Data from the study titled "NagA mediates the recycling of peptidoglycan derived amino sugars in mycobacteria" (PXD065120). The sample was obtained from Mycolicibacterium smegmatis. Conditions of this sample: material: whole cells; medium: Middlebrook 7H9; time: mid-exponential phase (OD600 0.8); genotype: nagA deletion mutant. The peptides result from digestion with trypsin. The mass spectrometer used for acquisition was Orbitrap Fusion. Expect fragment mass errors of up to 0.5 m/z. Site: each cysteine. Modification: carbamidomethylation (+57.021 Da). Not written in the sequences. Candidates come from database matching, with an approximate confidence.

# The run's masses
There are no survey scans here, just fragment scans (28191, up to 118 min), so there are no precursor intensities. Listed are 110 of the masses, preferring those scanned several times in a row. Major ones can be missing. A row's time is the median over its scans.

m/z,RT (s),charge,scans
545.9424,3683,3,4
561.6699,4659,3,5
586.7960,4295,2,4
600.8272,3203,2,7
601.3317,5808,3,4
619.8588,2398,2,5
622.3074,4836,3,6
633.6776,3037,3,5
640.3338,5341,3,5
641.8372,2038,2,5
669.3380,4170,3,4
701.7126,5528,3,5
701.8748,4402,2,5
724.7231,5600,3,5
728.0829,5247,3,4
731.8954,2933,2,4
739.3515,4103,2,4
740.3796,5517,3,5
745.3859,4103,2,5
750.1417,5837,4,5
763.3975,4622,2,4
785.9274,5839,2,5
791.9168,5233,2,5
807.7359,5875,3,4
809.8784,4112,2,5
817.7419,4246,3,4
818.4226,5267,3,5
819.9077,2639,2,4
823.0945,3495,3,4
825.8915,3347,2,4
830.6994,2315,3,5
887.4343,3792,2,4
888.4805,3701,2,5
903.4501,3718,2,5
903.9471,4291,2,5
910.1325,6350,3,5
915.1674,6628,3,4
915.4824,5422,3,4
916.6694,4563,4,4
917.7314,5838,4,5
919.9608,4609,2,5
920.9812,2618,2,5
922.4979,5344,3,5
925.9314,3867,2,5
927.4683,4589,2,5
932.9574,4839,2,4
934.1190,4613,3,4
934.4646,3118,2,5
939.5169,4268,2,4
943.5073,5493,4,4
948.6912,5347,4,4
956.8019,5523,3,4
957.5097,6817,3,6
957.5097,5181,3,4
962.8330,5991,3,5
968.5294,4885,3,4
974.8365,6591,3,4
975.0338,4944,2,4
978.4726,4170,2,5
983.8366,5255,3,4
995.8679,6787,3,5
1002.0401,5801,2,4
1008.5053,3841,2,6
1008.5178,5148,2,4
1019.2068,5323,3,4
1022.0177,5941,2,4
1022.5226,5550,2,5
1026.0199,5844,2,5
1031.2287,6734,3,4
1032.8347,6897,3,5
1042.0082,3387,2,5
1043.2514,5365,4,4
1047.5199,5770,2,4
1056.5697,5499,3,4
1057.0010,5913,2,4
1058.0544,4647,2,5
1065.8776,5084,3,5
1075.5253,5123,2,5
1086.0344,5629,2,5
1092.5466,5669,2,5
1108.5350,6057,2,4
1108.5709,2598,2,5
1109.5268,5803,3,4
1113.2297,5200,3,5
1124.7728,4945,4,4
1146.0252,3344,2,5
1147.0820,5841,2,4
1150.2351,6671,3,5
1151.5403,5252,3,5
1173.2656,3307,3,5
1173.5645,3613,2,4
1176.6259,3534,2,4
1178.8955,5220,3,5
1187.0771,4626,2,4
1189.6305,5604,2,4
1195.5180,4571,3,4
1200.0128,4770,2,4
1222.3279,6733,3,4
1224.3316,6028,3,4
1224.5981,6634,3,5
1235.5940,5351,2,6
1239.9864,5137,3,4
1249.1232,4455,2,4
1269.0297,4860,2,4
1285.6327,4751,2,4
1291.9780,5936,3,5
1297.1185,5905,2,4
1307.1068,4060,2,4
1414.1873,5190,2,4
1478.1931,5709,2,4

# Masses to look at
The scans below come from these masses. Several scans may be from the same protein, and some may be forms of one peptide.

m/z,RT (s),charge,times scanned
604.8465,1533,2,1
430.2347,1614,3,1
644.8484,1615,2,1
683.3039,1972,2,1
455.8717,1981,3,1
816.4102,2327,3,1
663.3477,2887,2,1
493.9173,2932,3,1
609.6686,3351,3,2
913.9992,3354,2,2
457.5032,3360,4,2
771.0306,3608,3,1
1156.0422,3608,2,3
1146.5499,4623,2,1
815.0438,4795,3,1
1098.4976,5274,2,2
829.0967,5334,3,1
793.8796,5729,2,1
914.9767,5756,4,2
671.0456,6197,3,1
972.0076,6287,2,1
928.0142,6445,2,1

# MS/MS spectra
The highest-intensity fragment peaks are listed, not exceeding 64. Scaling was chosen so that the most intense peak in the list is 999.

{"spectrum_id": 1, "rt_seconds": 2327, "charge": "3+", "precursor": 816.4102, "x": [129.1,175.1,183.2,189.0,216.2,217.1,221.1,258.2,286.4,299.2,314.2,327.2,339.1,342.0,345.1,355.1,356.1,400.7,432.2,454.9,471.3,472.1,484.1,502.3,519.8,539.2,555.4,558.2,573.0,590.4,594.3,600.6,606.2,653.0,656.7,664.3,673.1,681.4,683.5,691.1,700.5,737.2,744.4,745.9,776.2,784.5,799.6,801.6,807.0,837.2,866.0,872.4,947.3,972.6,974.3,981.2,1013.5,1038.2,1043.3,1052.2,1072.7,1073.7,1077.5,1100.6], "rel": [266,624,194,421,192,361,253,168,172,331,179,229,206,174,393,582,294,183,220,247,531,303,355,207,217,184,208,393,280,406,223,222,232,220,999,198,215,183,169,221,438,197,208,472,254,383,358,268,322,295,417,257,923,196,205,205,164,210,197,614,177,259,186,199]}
Assignments:
175.1 → y1 +R
471.3 → y4 +PAQ
700.5 → y6 +TK
1013.5 → y9 +VVD
1100.6 → y10 +S
801.6 → y15^2
837.2 → y16^2 +A
947.3 → y18^2 +YG
1052.2 → y20^2 +PI
217.1 → b2 +SE
345.1 → b3 +Q
555.4 → b5 +PI
327.2 → b3-H2O
189.0 → a2
Leading candidate: SEQPIYGAANTSQSVVDTKPAQR
Conf.: 98%

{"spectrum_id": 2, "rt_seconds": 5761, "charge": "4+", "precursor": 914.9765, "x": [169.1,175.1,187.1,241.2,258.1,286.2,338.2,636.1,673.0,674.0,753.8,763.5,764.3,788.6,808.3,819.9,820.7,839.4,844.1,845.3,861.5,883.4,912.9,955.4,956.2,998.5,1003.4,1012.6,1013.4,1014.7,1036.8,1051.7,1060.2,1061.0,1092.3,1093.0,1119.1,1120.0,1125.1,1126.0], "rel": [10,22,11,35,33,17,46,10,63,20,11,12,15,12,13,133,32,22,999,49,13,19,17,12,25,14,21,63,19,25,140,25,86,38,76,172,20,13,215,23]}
Assignments:
175.1 → y1 +R
338.2 → y2 +Y
673.0 → y12^2
1051.7 → y19^2
1060.2 → y29^3
1125.1 → y31^3 +PP
1093.0 → b20^2
258.1 → a2
Leading candidate: WVPPAGGEESLYLRPFVIATEPGLGVRPSNEYR
Conf.: 90%

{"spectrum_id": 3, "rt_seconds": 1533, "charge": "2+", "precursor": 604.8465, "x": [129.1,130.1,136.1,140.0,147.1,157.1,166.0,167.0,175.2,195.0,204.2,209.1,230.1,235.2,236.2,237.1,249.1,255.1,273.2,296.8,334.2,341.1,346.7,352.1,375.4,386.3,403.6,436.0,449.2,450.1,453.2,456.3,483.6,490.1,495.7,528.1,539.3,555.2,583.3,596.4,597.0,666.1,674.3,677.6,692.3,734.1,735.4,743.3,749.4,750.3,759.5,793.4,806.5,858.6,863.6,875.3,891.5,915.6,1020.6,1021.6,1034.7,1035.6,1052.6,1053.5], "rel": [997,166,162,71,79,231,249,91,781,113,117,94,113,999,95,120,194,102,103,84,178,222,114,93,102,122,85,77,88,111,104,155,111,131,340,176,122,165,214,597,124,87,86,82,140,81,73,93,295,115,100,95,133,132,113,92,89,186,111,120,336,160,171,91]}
Assignments:
175.2 → y1 +R
759.5 → y7
858.6 → y8 +V
915.6 → y9 +G
1052.6 → y10 +H
450.1 → b4
806.5 → b8
1034.7 → b10 +LD
157.1 → y1-H2O
273.2 → y2-NH3
334.2 → b3-NH3
129.1 → a1
1053.5 → y10 iso1
Leading candidate: RHGVAAITLDR
Conf.: 99%

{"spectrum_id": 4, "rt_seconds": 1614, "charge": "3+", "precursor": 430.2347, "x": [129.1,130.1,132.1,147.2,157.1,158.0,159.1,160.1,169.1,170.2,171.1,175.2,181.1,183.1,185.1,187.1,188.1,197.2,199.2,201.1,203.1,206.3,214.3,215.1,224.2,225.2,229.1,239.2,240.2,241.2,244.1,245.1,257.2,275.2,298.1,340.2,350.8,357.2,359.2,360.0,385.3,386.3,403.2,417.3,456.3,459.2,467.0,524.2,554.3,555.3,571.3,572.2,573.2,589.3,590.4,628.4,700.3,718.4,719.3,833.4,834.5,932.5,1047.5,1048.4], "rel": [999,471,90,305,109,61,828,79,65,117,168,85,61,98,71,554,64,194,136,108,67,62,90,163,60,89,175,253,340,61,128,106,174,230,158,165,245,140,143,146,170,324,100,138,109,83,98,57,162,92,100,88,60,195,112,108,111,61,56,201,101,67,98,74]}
Assignments:
147.2 → y1 +K
275.2 → y2 +K
403.2 → y3 +Q
589.3 → y4 +W
718.4 → y5 +E
360.0 → y5^2
240.2 → y5^3
833.4 → y6 +D
417.3 → y6^2
932.5 → y7 +V
467.0 → y7^2
1047.5 → y8 +D
524.2 → y8^2
357.2 → b3 +KID
456.3 → b4 +V
571.3 → b5 +D
700.3 → b6 +E
129.1 → y1-H2O
257.2 → y2-H2O
385.3 → y3-H2O
386.3 → y3-NH3
224.2 → b2-H2O
225.2 → b2-NH3
340.2 → b3-NH3
554.3 → b5-NH3
350.8 → b6^2 or y5-H2O^2
159.1 → imm W
834.5 → y6 iso1
1048.4 → y8 iso1
Leading candidate: KIDVDEWQKK
Conf.: 99%

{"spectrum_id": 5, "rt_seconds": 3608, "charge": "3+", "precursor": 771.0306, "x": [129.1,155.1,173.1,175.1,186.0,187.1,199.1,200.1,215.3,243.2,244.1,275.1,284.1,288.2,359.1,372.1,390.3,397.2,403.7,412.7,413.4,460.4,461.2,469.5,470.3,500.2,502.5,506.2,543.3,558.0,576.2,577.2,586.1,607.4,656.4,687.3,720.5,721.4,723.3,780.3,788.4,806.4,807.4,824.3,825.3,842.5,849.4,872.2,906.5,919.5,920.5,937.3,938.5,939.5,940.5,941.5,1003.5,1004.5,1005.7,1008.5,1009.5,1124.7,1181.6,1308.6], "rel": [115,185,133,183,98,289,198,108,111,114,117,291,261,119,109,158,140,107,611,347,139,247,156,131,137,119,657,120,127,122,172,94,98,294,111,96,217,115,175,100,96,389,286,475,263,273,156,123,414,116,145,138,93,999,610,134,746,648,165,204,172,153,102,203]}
Assignments:
175.1 → y1 +R
288.2 → y2 +L
359.1 → y3 +A
506.2 → y4 +M(+15.99)
607.4 → y5 +T
720.5 → y6 +I
849.4 → y7 +E
906.5 → y8 +G
1003.5 → y9 +P
502.5 → y9^2
275.1 → b2 +HH
390.3 → b3 +D
576.2 → b5 +GE
723.3 → b6 +F
824.3 → b7 +T
412.7 → b7^2
937.3 → b8 +I
1008.5 → b9 +A
1308.6 → b12 +DGQ
372.1 → b3-H2O
806.4 → b7-H2O
919.5 → b8-H2O
469.5 → b8^2 or b13^3
721.4 → y6 iso1
825.3 → b7 iso1
938.5 → b8 iso1
Leading candidate: HHDGEFTIADGQPGEITM(+15.99)ALR
Conf.: 99%

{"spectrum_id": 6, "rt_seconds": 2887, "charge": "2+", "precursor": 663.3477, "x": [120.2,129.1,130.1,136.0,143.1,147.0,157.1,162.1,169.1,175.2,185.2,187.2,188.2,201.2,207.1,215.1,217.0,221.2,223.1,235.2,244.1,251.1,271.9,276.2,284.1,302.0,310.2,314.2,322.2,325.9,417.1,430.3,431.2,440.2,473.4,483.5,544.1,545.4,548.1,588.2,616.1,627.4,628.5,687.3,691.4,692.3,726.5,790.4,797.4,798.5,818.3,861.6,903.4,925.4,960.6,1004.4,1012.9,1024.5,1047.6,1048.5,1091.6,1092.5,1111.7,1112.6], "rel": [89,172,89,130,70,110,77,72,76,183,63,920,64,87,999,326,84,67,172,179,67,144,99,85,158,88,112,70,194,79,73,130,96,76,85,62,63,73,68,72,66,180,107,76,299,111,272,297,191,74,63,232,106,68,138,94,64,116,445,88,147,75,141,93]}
Assignments:
175.2 → y1 +R
430.3 → y4 +AAL
691.4 → y6 +NM(+15.99)
790.4 → y7 +V
861.6 → y8 +A
1024.5 → y9 +Y
1111.7 → y10 +S
215.1 → b2 +TL
302.0 → b3 +S
157.1 → y1-H2O
284.1 → b3-H2O
187.2 → a2
136.0 → imm Y
692.3 → y6 iso1
1112.6 → y10 iso1
Leading candidate: TLSYAVNM(+15.99)AALR
Conf.: 99%

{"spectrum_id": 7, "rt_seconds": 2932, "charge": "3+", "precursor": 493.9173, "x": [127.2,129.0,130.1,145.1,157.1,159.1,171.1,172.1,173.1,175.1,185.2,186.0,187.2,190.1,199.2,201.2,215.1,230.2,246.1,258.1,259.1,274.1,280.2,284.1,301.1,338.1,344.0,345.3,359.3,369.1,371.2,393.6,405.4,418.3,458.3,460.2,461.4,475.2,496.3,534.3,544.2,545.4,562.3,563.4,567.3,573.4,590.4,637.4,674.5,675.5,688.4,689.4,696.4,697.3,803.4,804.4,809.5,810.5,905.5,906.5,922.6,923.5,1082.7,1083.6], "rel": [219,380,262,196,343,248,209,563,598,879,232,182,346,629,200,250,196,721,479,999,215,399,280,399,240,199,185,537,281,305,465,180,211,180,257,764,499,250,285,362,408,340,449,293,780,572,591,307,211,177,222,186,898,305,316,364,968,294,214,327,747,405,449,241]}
Assignments:
175.1 → y1 +R
246.1 → y2 +A
359.3 → y3 +L
496.3 → y4 +H
567.3 → y5 +A
696.4 → y6 +E
809.5 → y7 +L
405.4 → y7^2
922.6 → y8 +L
590.4 → y10^2 +PC
173.1 → b2 +DG
301.1 → b3 +Q
157.1 → y1-H2O
905.5 → y8-NH3
145.1 → a2
284.1 → b3-NH3 or y5^2
697.3 → y6 iso1
810.5 → y7 iso1
923.5 → y8 iso1
Leading candidate: DGQPCLLEAHLAR
Conf.: 99%

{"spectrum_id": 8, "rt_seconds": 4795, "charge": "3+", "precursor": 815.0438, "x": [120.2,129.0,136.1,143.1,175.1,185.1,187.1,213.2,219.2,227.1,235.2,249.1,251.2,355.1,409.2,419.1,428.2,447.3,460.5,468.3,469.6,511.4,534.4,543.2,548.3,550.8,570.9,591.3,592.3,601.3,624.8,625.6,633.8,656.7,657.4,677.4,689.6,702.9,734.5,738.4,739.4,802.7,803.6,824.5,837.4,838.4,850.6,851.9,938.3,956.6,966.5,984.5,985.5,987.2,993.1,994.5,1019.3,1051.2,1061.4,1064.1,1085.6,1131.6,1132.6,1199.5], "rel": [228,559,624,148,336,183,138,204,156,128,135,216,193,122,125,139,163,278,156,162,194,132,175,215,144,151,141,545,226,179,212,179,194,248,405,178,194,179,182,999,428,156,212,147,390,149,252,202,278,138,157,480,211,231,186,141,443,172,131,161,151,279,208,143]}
Assignments:
175.1 → y1 +R
447.3 → y5
534.4 → y6 +S
591.3 → y7 +G
738.4 → y8 +F
837.4 → y9 +V
984.5 → y10 +F
1131.6 → y11 +F
548.3 → b4
677.4 → b5 +E
824.5 → b6 +M(+15.99)
1085.6 → b9 +GGM(+15.99)
543.2 → b9^2
1199.5 → b10 +N
966.5 → y10-H2O
129.0 → a1
419.1 → b3 or y9^2
120.2 → imm F
136.1 → imm Y
592.3 → y7 iso1
739.4 → y8 iso1
838.4 → y9 iso1
985.5 → y10 iso1
1132.6 → y11 iso1
Leading candidate: RYVEEM(+15.99)GGM(+15.99)NLFFVFGSGGSAR
Conf.: 99%

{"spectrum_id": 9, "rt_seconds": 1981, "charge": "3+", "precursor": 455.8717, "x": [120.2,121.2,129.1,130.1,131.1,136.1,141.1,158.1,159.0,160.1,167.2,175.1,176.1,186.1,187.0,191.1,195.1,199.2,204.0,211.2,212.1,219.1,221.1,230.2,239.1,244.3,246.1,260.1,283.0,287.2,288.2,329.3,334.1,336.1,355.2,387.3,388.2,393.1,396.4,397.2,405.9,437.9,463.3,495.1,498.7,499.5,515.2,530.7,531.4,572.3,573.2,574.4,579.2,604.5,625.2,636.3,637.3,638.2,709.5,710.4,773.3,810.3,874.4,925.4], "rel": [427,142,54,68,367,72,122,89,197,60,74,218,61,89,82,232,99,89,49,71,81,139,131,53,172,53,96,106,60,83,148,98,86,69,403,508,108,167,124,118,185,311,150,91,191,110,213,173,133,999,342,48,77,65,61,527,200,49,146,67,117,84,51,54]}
Assignments:
175.1 → y1 +R
246.1 → y2 +A
393.1 → y3 +M(+15.99)
579.2 → y4 +W
636.3 → y5 +G
773.3 → y6 +H
387.3 → y6^2
874.4 → y7 +T
437.9 → y7^2
495.1 → y8^2 +D
530.7 → y9^2 +A
604.5 → y10^2 +F
158.1 → y1-NH3
141.1 → b2-H2O
131.1 → a2
288.2 → b6-H2O^2 or b3-H2O
120.2 → imm F
637.3 → y5 iso1
Leading candidate: GTFADTHGWM(+15.99)AR
Conf.: 99%

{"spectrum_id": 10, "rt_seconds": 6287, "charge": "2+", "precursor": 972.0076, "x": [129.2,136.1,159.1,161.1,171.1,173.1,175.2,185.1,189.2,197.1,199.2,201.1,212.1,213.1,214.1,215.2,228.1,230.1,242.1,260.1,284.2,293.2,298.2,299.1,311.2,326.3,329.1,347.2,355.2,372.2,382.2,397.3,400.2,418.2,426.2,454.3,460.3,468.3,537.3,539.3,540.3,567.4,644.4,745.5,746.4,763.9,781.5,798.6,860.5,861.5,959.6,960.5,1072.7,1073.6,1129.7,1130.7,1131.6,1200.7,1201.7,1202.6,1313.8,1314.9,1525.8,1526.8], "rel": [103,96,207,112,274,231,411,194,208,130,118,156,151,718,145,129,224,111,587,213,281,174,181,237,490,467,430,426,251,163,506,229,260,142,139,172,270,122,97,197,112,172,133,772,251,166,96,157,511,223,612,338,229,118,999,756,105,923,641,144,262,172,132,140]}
Assignments:
175.2 → y1 +R
460.3 → y4 +LGD
644.4 → y6 +AI
745.5 → y7 +T
860.5 → y8 +D
959.6 → y9 +V
1072.7 → y10 +L
1129.7 → y11 +G
1200.7 → y12 +A
1313.8 → y13 +I
1525.8 → y15 +PD
189.2 → b2 +TS
260.1 → b3 +A
418.2 → b5 +SA
171.1 → b2-H2O
242.1 → b3-H2O
329.1 → b4-H2O
400.2 → b5-H2O
161.1 → a2
347.2 → y3 or b4
746.4 → y7 iso1
861.5 → y8 iso1
960.5 → y9 iso1
1073.6 → y10 iso1
1130.7 → y11 iso1
1201.7 → y12 iso1
1314.9 → y13 iso1
1526.8 → y15 iso1
Leading candidate: TSASAPDIAGLVDTAILGDR
Conf.: 99%

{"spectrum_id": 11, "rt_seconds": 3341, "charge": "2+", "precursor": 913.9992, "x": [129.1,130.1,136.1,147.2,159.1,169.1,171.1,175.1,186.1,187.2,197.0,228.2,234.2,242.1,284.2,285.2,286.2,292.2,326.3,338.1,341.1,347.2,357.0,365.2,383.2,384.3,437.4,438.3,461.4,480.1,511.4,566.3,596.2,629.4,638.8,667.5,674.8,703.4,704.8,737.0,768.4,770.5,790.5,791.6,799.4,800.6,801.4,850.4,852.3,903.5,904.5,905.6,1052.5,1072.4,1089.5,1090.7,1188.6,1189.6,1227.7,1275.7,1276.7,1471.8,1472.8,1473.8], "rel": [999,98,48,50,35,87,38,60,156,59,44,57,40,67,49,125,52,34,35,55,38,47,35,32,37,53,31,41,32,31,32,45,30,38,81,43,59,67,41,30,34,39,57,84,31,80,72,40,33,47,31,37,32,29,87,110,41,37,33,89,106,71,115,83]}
Assignments:
175.1 → y1 +R
437.4 → y3 +YV
566.3 → y4 +E
703.4 → y5 +H
790.5 → y6 +S
903.5 → y7 +L
1089.5 → y8 +W
1188.6 → y9 +V
1275.7 → y10 +S
638.8 → y10^2
1471.8 → y12 +PV
800.6 → y13^2 +K
228.2 → b3 +GGI
791.6 → y13-H2O^2
136.1 → imm Y
159.1 → imm W
904.5 → y7 iso1
1189.6 → y9 iso1
Leading candidate: GGIKPVSVWLSHEYVR
Conf.: 99%

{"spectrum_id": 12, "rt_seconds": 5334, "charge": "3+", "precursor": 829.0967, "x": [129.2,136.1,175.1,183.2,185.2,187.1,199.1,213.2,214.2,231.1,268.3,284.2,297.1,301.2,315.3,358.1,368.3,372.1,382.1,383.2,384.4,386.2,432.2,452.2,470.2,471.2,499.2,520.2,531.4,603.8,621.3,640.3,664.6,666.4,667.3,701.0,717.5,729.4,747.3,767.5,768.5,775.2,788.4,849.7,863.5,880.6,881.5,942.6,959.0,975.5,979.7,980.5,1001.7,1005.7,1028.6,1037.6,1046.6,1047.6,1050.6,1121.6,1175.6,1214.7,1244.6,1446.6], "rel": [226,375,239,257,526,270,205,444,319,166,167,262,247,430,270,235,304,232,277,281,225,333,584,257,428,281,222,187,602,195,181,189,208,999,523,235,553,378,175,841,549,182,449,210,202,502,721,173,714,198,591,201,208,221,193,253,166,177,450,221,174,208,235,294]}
Assignments:
383.2 → y3 +HVK
470.2 → y4 +S
666.4 → y6 +PV
767.5 → y7 +T
880.6 → y8 +I
979.7 → y9 +V
1121.6 → y11 +AA
640.3 → y13^2 +GT
701.0 → y20^3
386.2 → b5
499.2 → b6 +I
729.4 → b8 +TE
975.5 → b10 +VF
1046.6 → b11 +A
603.8 → b12^2 +C
959.0 → b20^2
452.2 → y4-H2O
863.5 → y8-NH3
1028.6 → b11-H2O
358.1 → a5
129.2 → b2 or y1-H2O
1050.6 → y10 or y20^2
667.3 → y6 iso1
980.5 → y9 iso1
Leading candidate: AGAGEITEVFACGTAAVITPVSHVK
Conf.: 99%

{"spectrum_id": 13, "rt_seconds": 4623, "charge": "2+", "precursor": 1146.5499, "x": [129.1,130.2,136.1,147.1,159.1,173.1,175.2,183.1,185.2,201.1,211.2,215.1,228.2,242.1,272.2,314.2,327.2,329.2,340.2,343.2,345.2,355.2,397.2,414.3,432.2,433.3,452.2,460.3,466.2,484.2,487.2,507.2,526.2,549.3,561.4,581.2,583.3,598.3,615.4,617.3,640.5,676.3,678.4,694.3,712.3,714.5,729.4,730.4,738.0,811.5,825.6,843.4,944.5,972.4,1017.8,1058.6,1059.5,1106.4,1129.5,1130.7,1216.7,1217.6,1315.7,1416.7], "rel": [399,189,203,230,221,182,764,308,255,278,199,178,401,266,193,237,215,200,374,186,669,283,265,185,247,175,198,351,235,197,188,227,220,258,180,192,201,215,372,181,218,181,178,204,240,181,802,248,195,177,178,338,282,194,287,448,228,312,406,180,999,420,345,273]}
Assignments:
175.2 → y1 +R
345.2 → y3 +AV
460.3 → y4 +D
561.4 → y5 +T
729.4 → y7 +PA
843.4 → y8 +N
944.5 → y9 +T
1058.6 → y10 +N
1129.5 → y11 +A
1216.7 → y12 +S
1315.7 → y13 +V
1416.7 → y14 +T
487.2 → b5
327.2 → y3-H2O
228.2 → b2-H2O
583.3 → b6-NH3
712.3 → b7-NH3
730.4 → y7 iso1
1130.7 → y11 iso1
1217.6 → y12 iso1
Leading candidate: MNSGPLEFTVSANTNPATDAVR
Conf.: 99%

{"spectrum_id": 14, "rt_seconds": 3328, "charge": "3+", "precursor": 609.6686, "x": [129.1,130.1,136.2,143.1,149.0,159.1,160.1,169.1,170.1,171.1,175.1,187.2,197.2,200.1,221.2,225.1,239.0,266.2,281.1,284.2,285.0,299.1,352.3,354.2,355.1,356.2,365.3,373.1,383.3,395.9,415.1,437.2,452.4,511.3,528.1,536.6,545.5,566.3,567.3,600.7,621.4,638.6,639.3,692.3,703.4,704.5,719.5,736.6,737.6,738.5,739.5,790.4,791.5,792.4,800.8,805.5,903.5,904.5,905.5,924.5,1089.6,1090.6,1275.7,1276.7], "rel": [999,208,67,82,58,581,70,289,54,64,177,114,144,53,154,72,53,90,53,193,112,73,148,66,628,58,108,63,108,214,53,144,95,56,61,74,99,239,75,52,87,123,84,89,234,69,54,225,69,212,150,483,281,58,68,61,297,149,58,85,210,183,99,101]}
Same neutral mass as scan 11, in a different charge state and at about the same time. Shared peaks include scan 11's y3, y4, y5, y6, y7, y8, y10 and y10^2.
Assignments:
175.1 → y1 +R
437.2 → y3 +YV
566.3 → y4 +E
703.4 → y5 +H
352.3 → y5^2
790.4 → y6 +S
395.9 → y6^2
903.5 → y7 +L
452.4 → y7^2
1089.6 → y8 +W
545.5 → y8^2
1275.7 → y10 +SV
638.6 → y10^2
736.6 → y12^2 +PV
738.5 → b8
924.5 → b9 +W
621.4 → b7-H2O
200.1 → a3
136.2 → imm Y
159.1 → imm W
567.3 → y4 iso1
704.5 → y5 iso1
791.5 → y6 iso1
904.5 → y7 iso1
1090.6 → y8 iso1
Leading candidate: GGIKPVSVWLSHEYVR
Conf.: 99%

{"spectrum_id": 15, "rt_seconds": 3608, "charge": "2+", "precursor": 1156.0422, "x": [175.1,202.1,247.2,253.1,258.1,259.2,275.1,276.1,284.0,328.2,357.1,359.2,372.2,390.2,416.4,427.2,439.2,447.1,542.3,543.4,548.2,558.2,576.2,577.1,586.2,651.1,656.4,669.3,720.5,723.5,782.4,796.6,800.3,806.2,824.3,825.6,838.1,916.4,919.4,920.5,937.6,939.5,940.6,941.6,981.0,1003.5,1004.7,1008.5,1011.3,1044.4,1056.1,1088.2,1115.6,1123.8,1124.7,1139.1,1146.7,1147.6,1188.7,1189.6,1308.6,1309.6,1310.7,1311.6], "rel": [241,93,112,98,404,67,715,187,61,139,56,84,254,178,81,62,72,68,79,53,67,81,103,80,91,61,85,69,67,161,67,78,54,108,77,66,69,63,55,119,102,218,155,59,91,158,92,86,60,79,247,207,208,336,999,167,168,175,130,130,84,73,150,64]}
The same neutral mass as scan 5, in a different charge state and at about the same time. Recurring here: scan 5's b7, b8, b9, b12, y1, y3, y6 and y9.
Assignments:
175.1 → y1 +R
359.2 → y3 +AL
720.5 → y6 +ITM(+15.99)
1003.5 → y9 +PGE
1188.7 → y11 +GQ
275.1 → b2 +HH
390.2 → b3 +D
447.1 → b4 +G
576.2 → b5 +E
723.5 → b6 +F
824.3 → b7 +T
937.6 → b8 +I
1008.5 → b9 +A
1123.8 → b10 +D
1308.6 → b12 +GQ
372.2 → b3-H2O
558.2 → b5-H2O
806.2 → b7-H2O
919.4 → b8-H2O
247.2 → a2
548.2 → a5
1309.6 → b12 iso1
Leading candidate: HHDGEFTIADGQPGEITM(+15.99)ALR
Conf.: 99%

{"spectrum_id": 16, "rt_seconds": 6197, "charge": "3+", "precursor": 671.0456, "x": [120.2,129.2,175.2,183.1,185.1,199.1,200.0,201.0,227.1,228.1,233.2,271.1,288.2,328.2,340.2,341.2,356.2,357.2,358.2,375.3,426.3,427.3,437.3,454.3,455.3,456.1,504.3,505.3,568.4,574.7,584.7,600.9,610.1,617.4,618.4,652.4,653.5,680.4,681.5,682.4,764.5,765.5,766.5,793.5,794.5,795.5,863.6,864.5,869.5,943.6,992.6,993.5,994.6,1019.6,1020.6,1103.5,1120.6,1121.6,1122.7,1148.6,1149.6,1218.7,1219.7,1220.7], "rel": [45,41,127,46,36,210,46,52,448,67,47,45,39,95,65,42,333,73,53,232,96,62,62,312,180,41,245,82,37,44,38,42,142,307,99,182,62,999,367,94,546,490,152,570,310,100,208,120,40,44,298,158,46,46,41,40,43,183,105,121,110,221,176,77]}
Assignments:
175.2 → y1 +R
288.2 → y2 +L
375.3 → y3 +S
504.3 → y4 +E
617.4 → y5 +I
764.5 → y6 +F
863.6 → y7 +V
992.6 → y8 +E
1121.6 → y9 +E
1218.7 → y10 +P
610.1 → y10^2
454.3 → b4
680.4 → b6 +PE
793.5 → b7 +L
1019.6 → b9 +PE
1148.6 → b10 +E
271.1 → y2-NH3
600.9 → y10-H2O^2
129.2 → a1
426.3 → a4
652.4 → a6
120.2 → imm F
505.3 → y4 iso1
618.4 → y5 iso1
681.5 → b6 iso1
794.5 → b7 iso1
864.5 → y7 iso1
993.5 → y8 iso1
1122.7 → y9 iso1
1149.6 → b10 iso1
1219.7 → y10 iso1
Leading candidate: RLAIPELPEEVFIESLR
Conf.: 99%

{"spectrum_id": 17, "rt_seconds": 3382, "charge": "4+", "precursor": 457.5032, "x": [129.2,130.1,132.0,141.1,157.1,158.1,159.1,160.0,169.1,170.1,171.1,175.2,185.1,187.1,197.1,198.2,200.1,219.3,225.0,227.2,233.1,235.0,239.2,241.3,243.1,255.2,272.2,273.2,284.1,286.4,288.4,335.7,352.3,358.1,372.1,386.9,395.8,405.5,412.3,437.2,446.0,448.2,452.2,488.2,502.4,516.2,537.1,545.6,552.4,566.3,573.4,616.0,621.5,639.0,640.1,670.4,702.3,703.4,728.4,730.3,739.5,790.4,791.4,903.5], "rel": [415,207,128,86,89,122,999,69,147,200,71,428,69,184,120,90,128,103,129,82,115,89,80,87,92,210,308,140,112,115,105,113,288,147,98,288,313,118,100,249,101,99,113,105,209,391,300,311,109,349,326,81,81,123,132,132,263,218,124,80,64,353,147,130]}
Same neutral mass as scan 11, at another charge. Shared peaks include scan 11's y1, y3, y4, y6 and y7.
Assignments:
175.2 → y1 +R
437.2 → y3 +YV
219.3 → y3^2
566.3 → y4 +E
790.4 → y6 +SH
395.8 → y6^2
903.5 → y7 +L
545.6 → y8^2 +W
227.2 → b5^2
552.4 → b6 +V
157.1 → y1-H2O
158.1 → y1-NH3
200.1 → a3
159.1 → imm W
791.4 → y6 iso1
Leading candidate: GGIKPVSVWLSHEYVR
Conf.: 99%

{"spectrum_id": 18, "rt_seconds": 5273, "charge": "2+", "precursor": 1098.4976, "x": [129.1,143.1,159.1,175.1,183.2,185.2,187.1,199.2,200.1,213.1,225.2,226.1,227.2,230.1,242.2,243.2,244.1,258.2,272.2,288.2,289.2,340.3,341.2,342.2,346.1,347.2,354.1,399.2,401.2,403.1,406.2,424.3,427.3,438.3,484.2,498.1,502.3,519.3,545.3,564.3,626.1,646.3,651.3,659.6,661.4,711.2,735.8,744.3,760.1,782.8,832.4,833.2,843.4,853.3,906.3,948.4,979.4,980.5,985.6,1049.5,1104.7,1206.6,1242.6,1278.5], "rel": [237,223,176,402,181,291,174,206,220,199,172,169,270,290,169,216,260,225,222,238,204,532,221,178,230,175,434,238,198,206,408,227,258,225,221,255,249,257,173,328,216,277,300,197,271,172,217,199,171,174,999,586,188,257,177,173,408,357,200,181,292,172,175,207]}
Assignments:
406.2 → y3 +HSY
832.4 → y7
979.4 → y8 +F
1206.6 → y11 +AGV
143.1 → b2 +AA
244.1 → b3 +T
519.3 → b5 +QF
646.3 → y5-H2O
354.1 → b4-H2O
502.3 → b5-NH3
833.2 → y7 iso1
Leading candidate: AATQFADDVAAGVFPAEEHSY
Conf.: 90%

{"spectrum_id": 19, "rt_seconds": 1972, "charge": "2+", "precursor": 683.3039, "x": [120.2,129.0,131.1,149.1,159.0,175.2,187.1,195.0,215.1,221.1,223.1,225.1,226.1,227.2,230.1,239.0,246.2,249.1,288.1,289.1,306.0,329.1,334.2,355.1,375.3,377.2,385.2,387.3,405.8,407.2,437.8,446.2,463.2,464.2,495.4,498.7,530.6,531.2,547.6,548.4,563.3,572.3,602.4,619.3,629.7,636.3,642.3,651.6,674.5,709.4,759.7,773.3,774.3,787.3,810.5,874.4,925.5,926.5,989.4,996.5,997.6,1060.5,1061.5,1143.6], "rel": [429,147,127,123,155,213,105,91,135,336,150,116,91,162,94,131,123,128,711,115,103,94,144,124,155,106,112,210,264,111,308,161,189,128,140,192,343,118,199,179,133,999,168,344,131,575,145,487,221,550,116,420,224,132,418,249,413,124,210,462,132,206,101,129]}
The same neutral mass as scan 9, at another charge and at about the same time. The peaks in common include scan 9's y1, y2, y5, y6, y6^2, y7, y7^2 and y8^2.
Assignments:
175.2 → y1 +R
246.2 → y2 +A
636.3 → y5 +GWM(+15.99)
773.3 → y6 +H
387.3 → y6^2
874.4 → y7 +T
437.8 → y7^2
989.4 → y8 +D
495.4 → y8^2
1060.5 → y9 +A
377.2 → b4
787.3 → b8
375.3 → y3-H2O
619.3 → y5-NH3
288.1 → b3-H2O
131.1 → a2
674.5 → precursor-H2O^2
120.2 → imm F
774.3 → y6 iso1
1061.5 → y9 iso1
Leading candidate: GTFADTHGWM(+15.99)AR
Conf.: 99%

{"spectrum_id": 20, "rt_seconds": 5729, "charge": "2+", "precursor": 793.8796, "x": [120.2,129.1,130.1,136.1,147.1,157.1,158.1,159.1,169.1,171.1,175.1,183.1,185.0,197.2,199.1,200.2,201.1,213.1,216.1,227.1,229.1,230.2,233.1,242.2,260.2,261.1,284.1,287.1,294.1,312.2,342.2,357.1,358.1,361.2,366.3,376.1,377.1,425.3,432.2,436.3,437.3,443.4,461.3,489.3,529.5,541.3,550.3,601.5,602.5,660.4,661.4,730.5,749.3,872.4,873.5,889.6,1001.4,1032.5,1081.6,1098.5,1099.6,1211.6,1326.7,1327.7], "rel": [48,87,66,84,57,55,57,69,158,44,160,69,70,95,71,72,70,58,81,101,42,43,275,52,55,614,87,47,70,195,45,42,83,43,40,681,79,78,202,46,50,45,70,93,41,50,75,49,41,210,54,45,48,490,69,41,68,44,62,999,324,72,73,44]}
Assignments:
175.1 → y1 +R
361.2 → y2 +W
432.2 → y3 +A
660.4 → y5 +LD
872.4 → y7 +PD
1001.4 → y8 +E
1098.5 → y9 +P
1211.6 → y10 +L
1326.7 → y11 +D
261.1 → b2 +M(+15.99)L
376.1 → b3 +D
489.3 → b4 +L
157.1 → y1-H2O
158.1 → y1-NH3
358.1 → b3-H2O
233.1 → a2
461.3 → a4
159.1 → imm W
377.1 → b3 iso1
661.4 → y5 iso1
873.5 → y7 iso1
1099.6 → y9 iso1
1327.7 → y11 iso1
Leading candidate: M(+15.99)LDLPEPDLDAWR
Conf.: 99%

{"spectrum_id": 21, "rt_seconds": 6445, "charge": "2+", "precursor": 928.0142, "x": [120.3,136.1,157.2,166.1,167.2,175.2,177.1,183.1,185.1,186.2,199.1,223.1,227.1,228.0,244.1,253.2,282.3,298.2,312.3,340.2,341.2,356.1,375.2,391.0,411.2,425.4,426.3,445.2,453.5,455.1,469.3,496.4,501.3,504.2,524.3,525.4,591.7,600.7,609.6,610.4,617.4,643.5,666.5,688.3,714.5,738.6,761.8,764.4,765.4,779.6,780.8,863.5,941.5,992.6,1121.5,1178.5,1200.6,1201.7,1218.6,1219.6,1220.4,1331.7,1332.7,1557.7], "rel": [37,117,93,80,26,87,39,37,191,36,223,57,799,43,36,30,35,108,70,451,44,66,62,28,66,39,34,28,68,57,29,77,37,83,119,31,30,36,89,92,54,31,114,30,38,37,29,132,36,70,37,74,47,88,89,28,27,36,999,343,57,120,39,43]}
Relative to scan 16, this peptide measures about 156.10 Da lighter. Recurring here: that scan's y1, y3, y4, y5, y6, y9 and y10. Shifted by that mass: scan 16's b4 to 298.2 (b3 here), b6 to 524.3 (b5 here).
Assignments:
175.2 → y1 +R
375.2 → y3 +SL
504.2 → y4 +E
617.4 → y5 +I
764.4 → y6 +F
1121.5 → y9 +EEV
1218.6 → y10 +P
1331.7 → y11 +L
666.5 → y11^2
1557.7 → y13 +PE
779.6 → y13^2
185.1 → b2 +LA
298.2 → b3 +I
524.3 → b5 +PE
1200.6 → y10-H2O
1201.7 → y10-NH3
157.2 → a2
496.4 → a5
609.6 → y10^2 or a6
992.6 → y8 or b9
525.4 → b5 iso1
765.4 → y6 iso1
1219.6 → y10 iso1
1332.7 → y11 iso1
Leading candidate: LAIPELPEEVFIESLR
Conf.: 99%

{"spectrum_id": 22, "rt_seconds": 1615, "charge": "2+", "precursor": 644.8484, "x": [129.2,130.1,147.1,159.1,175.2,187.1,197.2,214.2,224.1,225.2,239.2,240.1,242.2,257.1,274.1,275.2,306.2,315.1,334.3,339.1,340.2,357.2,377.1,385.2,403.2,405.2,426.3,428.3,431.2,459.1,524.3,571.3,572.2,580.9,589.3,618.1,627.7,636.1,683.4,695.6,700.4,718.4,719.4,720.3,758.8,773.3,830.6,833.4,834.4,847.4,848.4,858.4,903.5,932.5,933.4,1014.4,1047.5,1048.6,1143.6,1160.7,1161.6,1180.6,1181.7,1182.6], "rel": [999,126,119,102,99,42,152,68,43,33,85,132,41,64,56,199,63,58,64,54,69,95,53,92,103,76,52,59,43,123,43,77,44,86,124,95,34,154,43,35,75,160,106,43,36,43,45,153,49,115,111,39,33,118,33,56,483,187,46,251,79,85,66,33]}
The same neutral mass as scan 4, at another charge and at about the same time. Shared peaks include that scan's y2, y3, y4, y5, y6, y7, y8 and y8^2.
Assignments:
147.1 → y1 +K
275.2 → y2 +K
403.2 → y3 +Q
589.3 → y4 +W
718.4 → y5 +E
833.4 → y6 +D
932.5 → y7 +V
1047.5 → y8 +D
524.3 → y8^2
1160.7 → y9 +I
580.9 → y9^2
242.2 → b2 +KI
357.2 → b3 +D
1014.4 → b8
129.2 → y1-H2O
257.1 → y2-H2O
385.2 → y3-H2O
1143.6 → y9-NH3
224.1 → b2-H2O
339.1 → b3-H2O
340.2 → b3-NH3
683.4 → b6-NH3
214.2 → a2
428.3 → a4
858.4 → a7
636.1 → precursor-H2O^2
159.1 → imm W
834.4 → y6 iso1
933.4 → y7 iso1
1048.6 → y8 iso1
1161.6 → y9 iso1
Leading candidate: KIDVDEWQKK
Conf.: 99%

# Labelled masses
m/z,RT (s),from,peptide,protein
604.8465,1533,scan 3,RHGVAAITLDR,dat
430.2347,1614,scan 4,KIDVDEWQKK,ilvE
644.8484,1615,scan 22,KIDVDEWQKK,ilvE
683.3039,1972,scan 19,GTFADTHGWM(+15.99)AR,ilvE
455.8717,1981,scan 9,GTFADTHGWM(+15.99)AR,ilvE
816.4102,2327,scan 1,SEQPIYGAANTSQSVVDTKPAQR,panB
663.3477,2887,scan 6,TLSYAVNM(+15.99)AALR,dat
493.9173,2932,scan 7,DGQPCLLEAHLAR,dat
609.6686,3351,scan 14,GGIKPVSVWLSHEYVR,ilvE
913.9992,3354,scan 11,GGIKPVSVWLSHEYVR,ilvE
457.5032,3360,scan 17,GGIKPVSVWLSHEYVR,ilvE
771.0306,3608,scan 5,HHDGEFTIADGQPGEITM(+15.99)ALR,ilvE
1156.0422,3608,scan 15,HHDGEFTIADGQPGEITM(+15.99)ALR,ilvE
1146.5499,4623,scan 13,MNSGPLEFTVSANTNPATDAVR,ilvE
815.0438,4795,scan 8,RYVEEM(+15.99)GGM(+15.99)NLFFVFGSGGSAR,ilvE
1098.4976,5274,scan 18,AATQFADDVAAGVFPAEEHSY,panB
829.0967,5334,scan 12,AGAGEITEVFACGTAAVITPVSHVK,ilvE
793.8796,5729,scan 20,M(+15.99)LDLPEPDLDAWR,dat
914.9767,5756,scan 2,WVPPAGGEESLYLRPFVIATEPGLGVRPSNEYR,ilvE
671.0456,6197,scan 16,RLAIPELPEEVFIESLR,ilvE
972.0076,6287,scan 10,TSASAPDIAGLVDTAILGDR,dat
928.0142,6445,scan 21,LAIPELPEEVFIESLR,ilvE

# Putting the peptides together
- Scans 1 and 18: 2 peptides of 3-methyl-2-oxobutanoate hydroxymethyltransferase (panB, A0R087). These scans cover residues 2-24 and 267-287 of its 287 residues.
- Scans 2, 4, 5, 8, 9, 11, 12, 13, 14, 15, 16, 17, 19, 21 and 22: 10 peptides of Branched-chain-amino-acid aminotransferase (ilvE, A0R066). These scans cover residues 1-22, 108-124, 133-165, 179-194, 236-257, 291-346 and 355-366 of its 368 residues.
- Scans 3, 6, 7, 10 and 20: 5 peptides of Aminotransferase class IV (dat, I7GEU9). These scans cover residues 38-50, 57-69, 124-134, 152-163 and 270-289 of its 289 residues.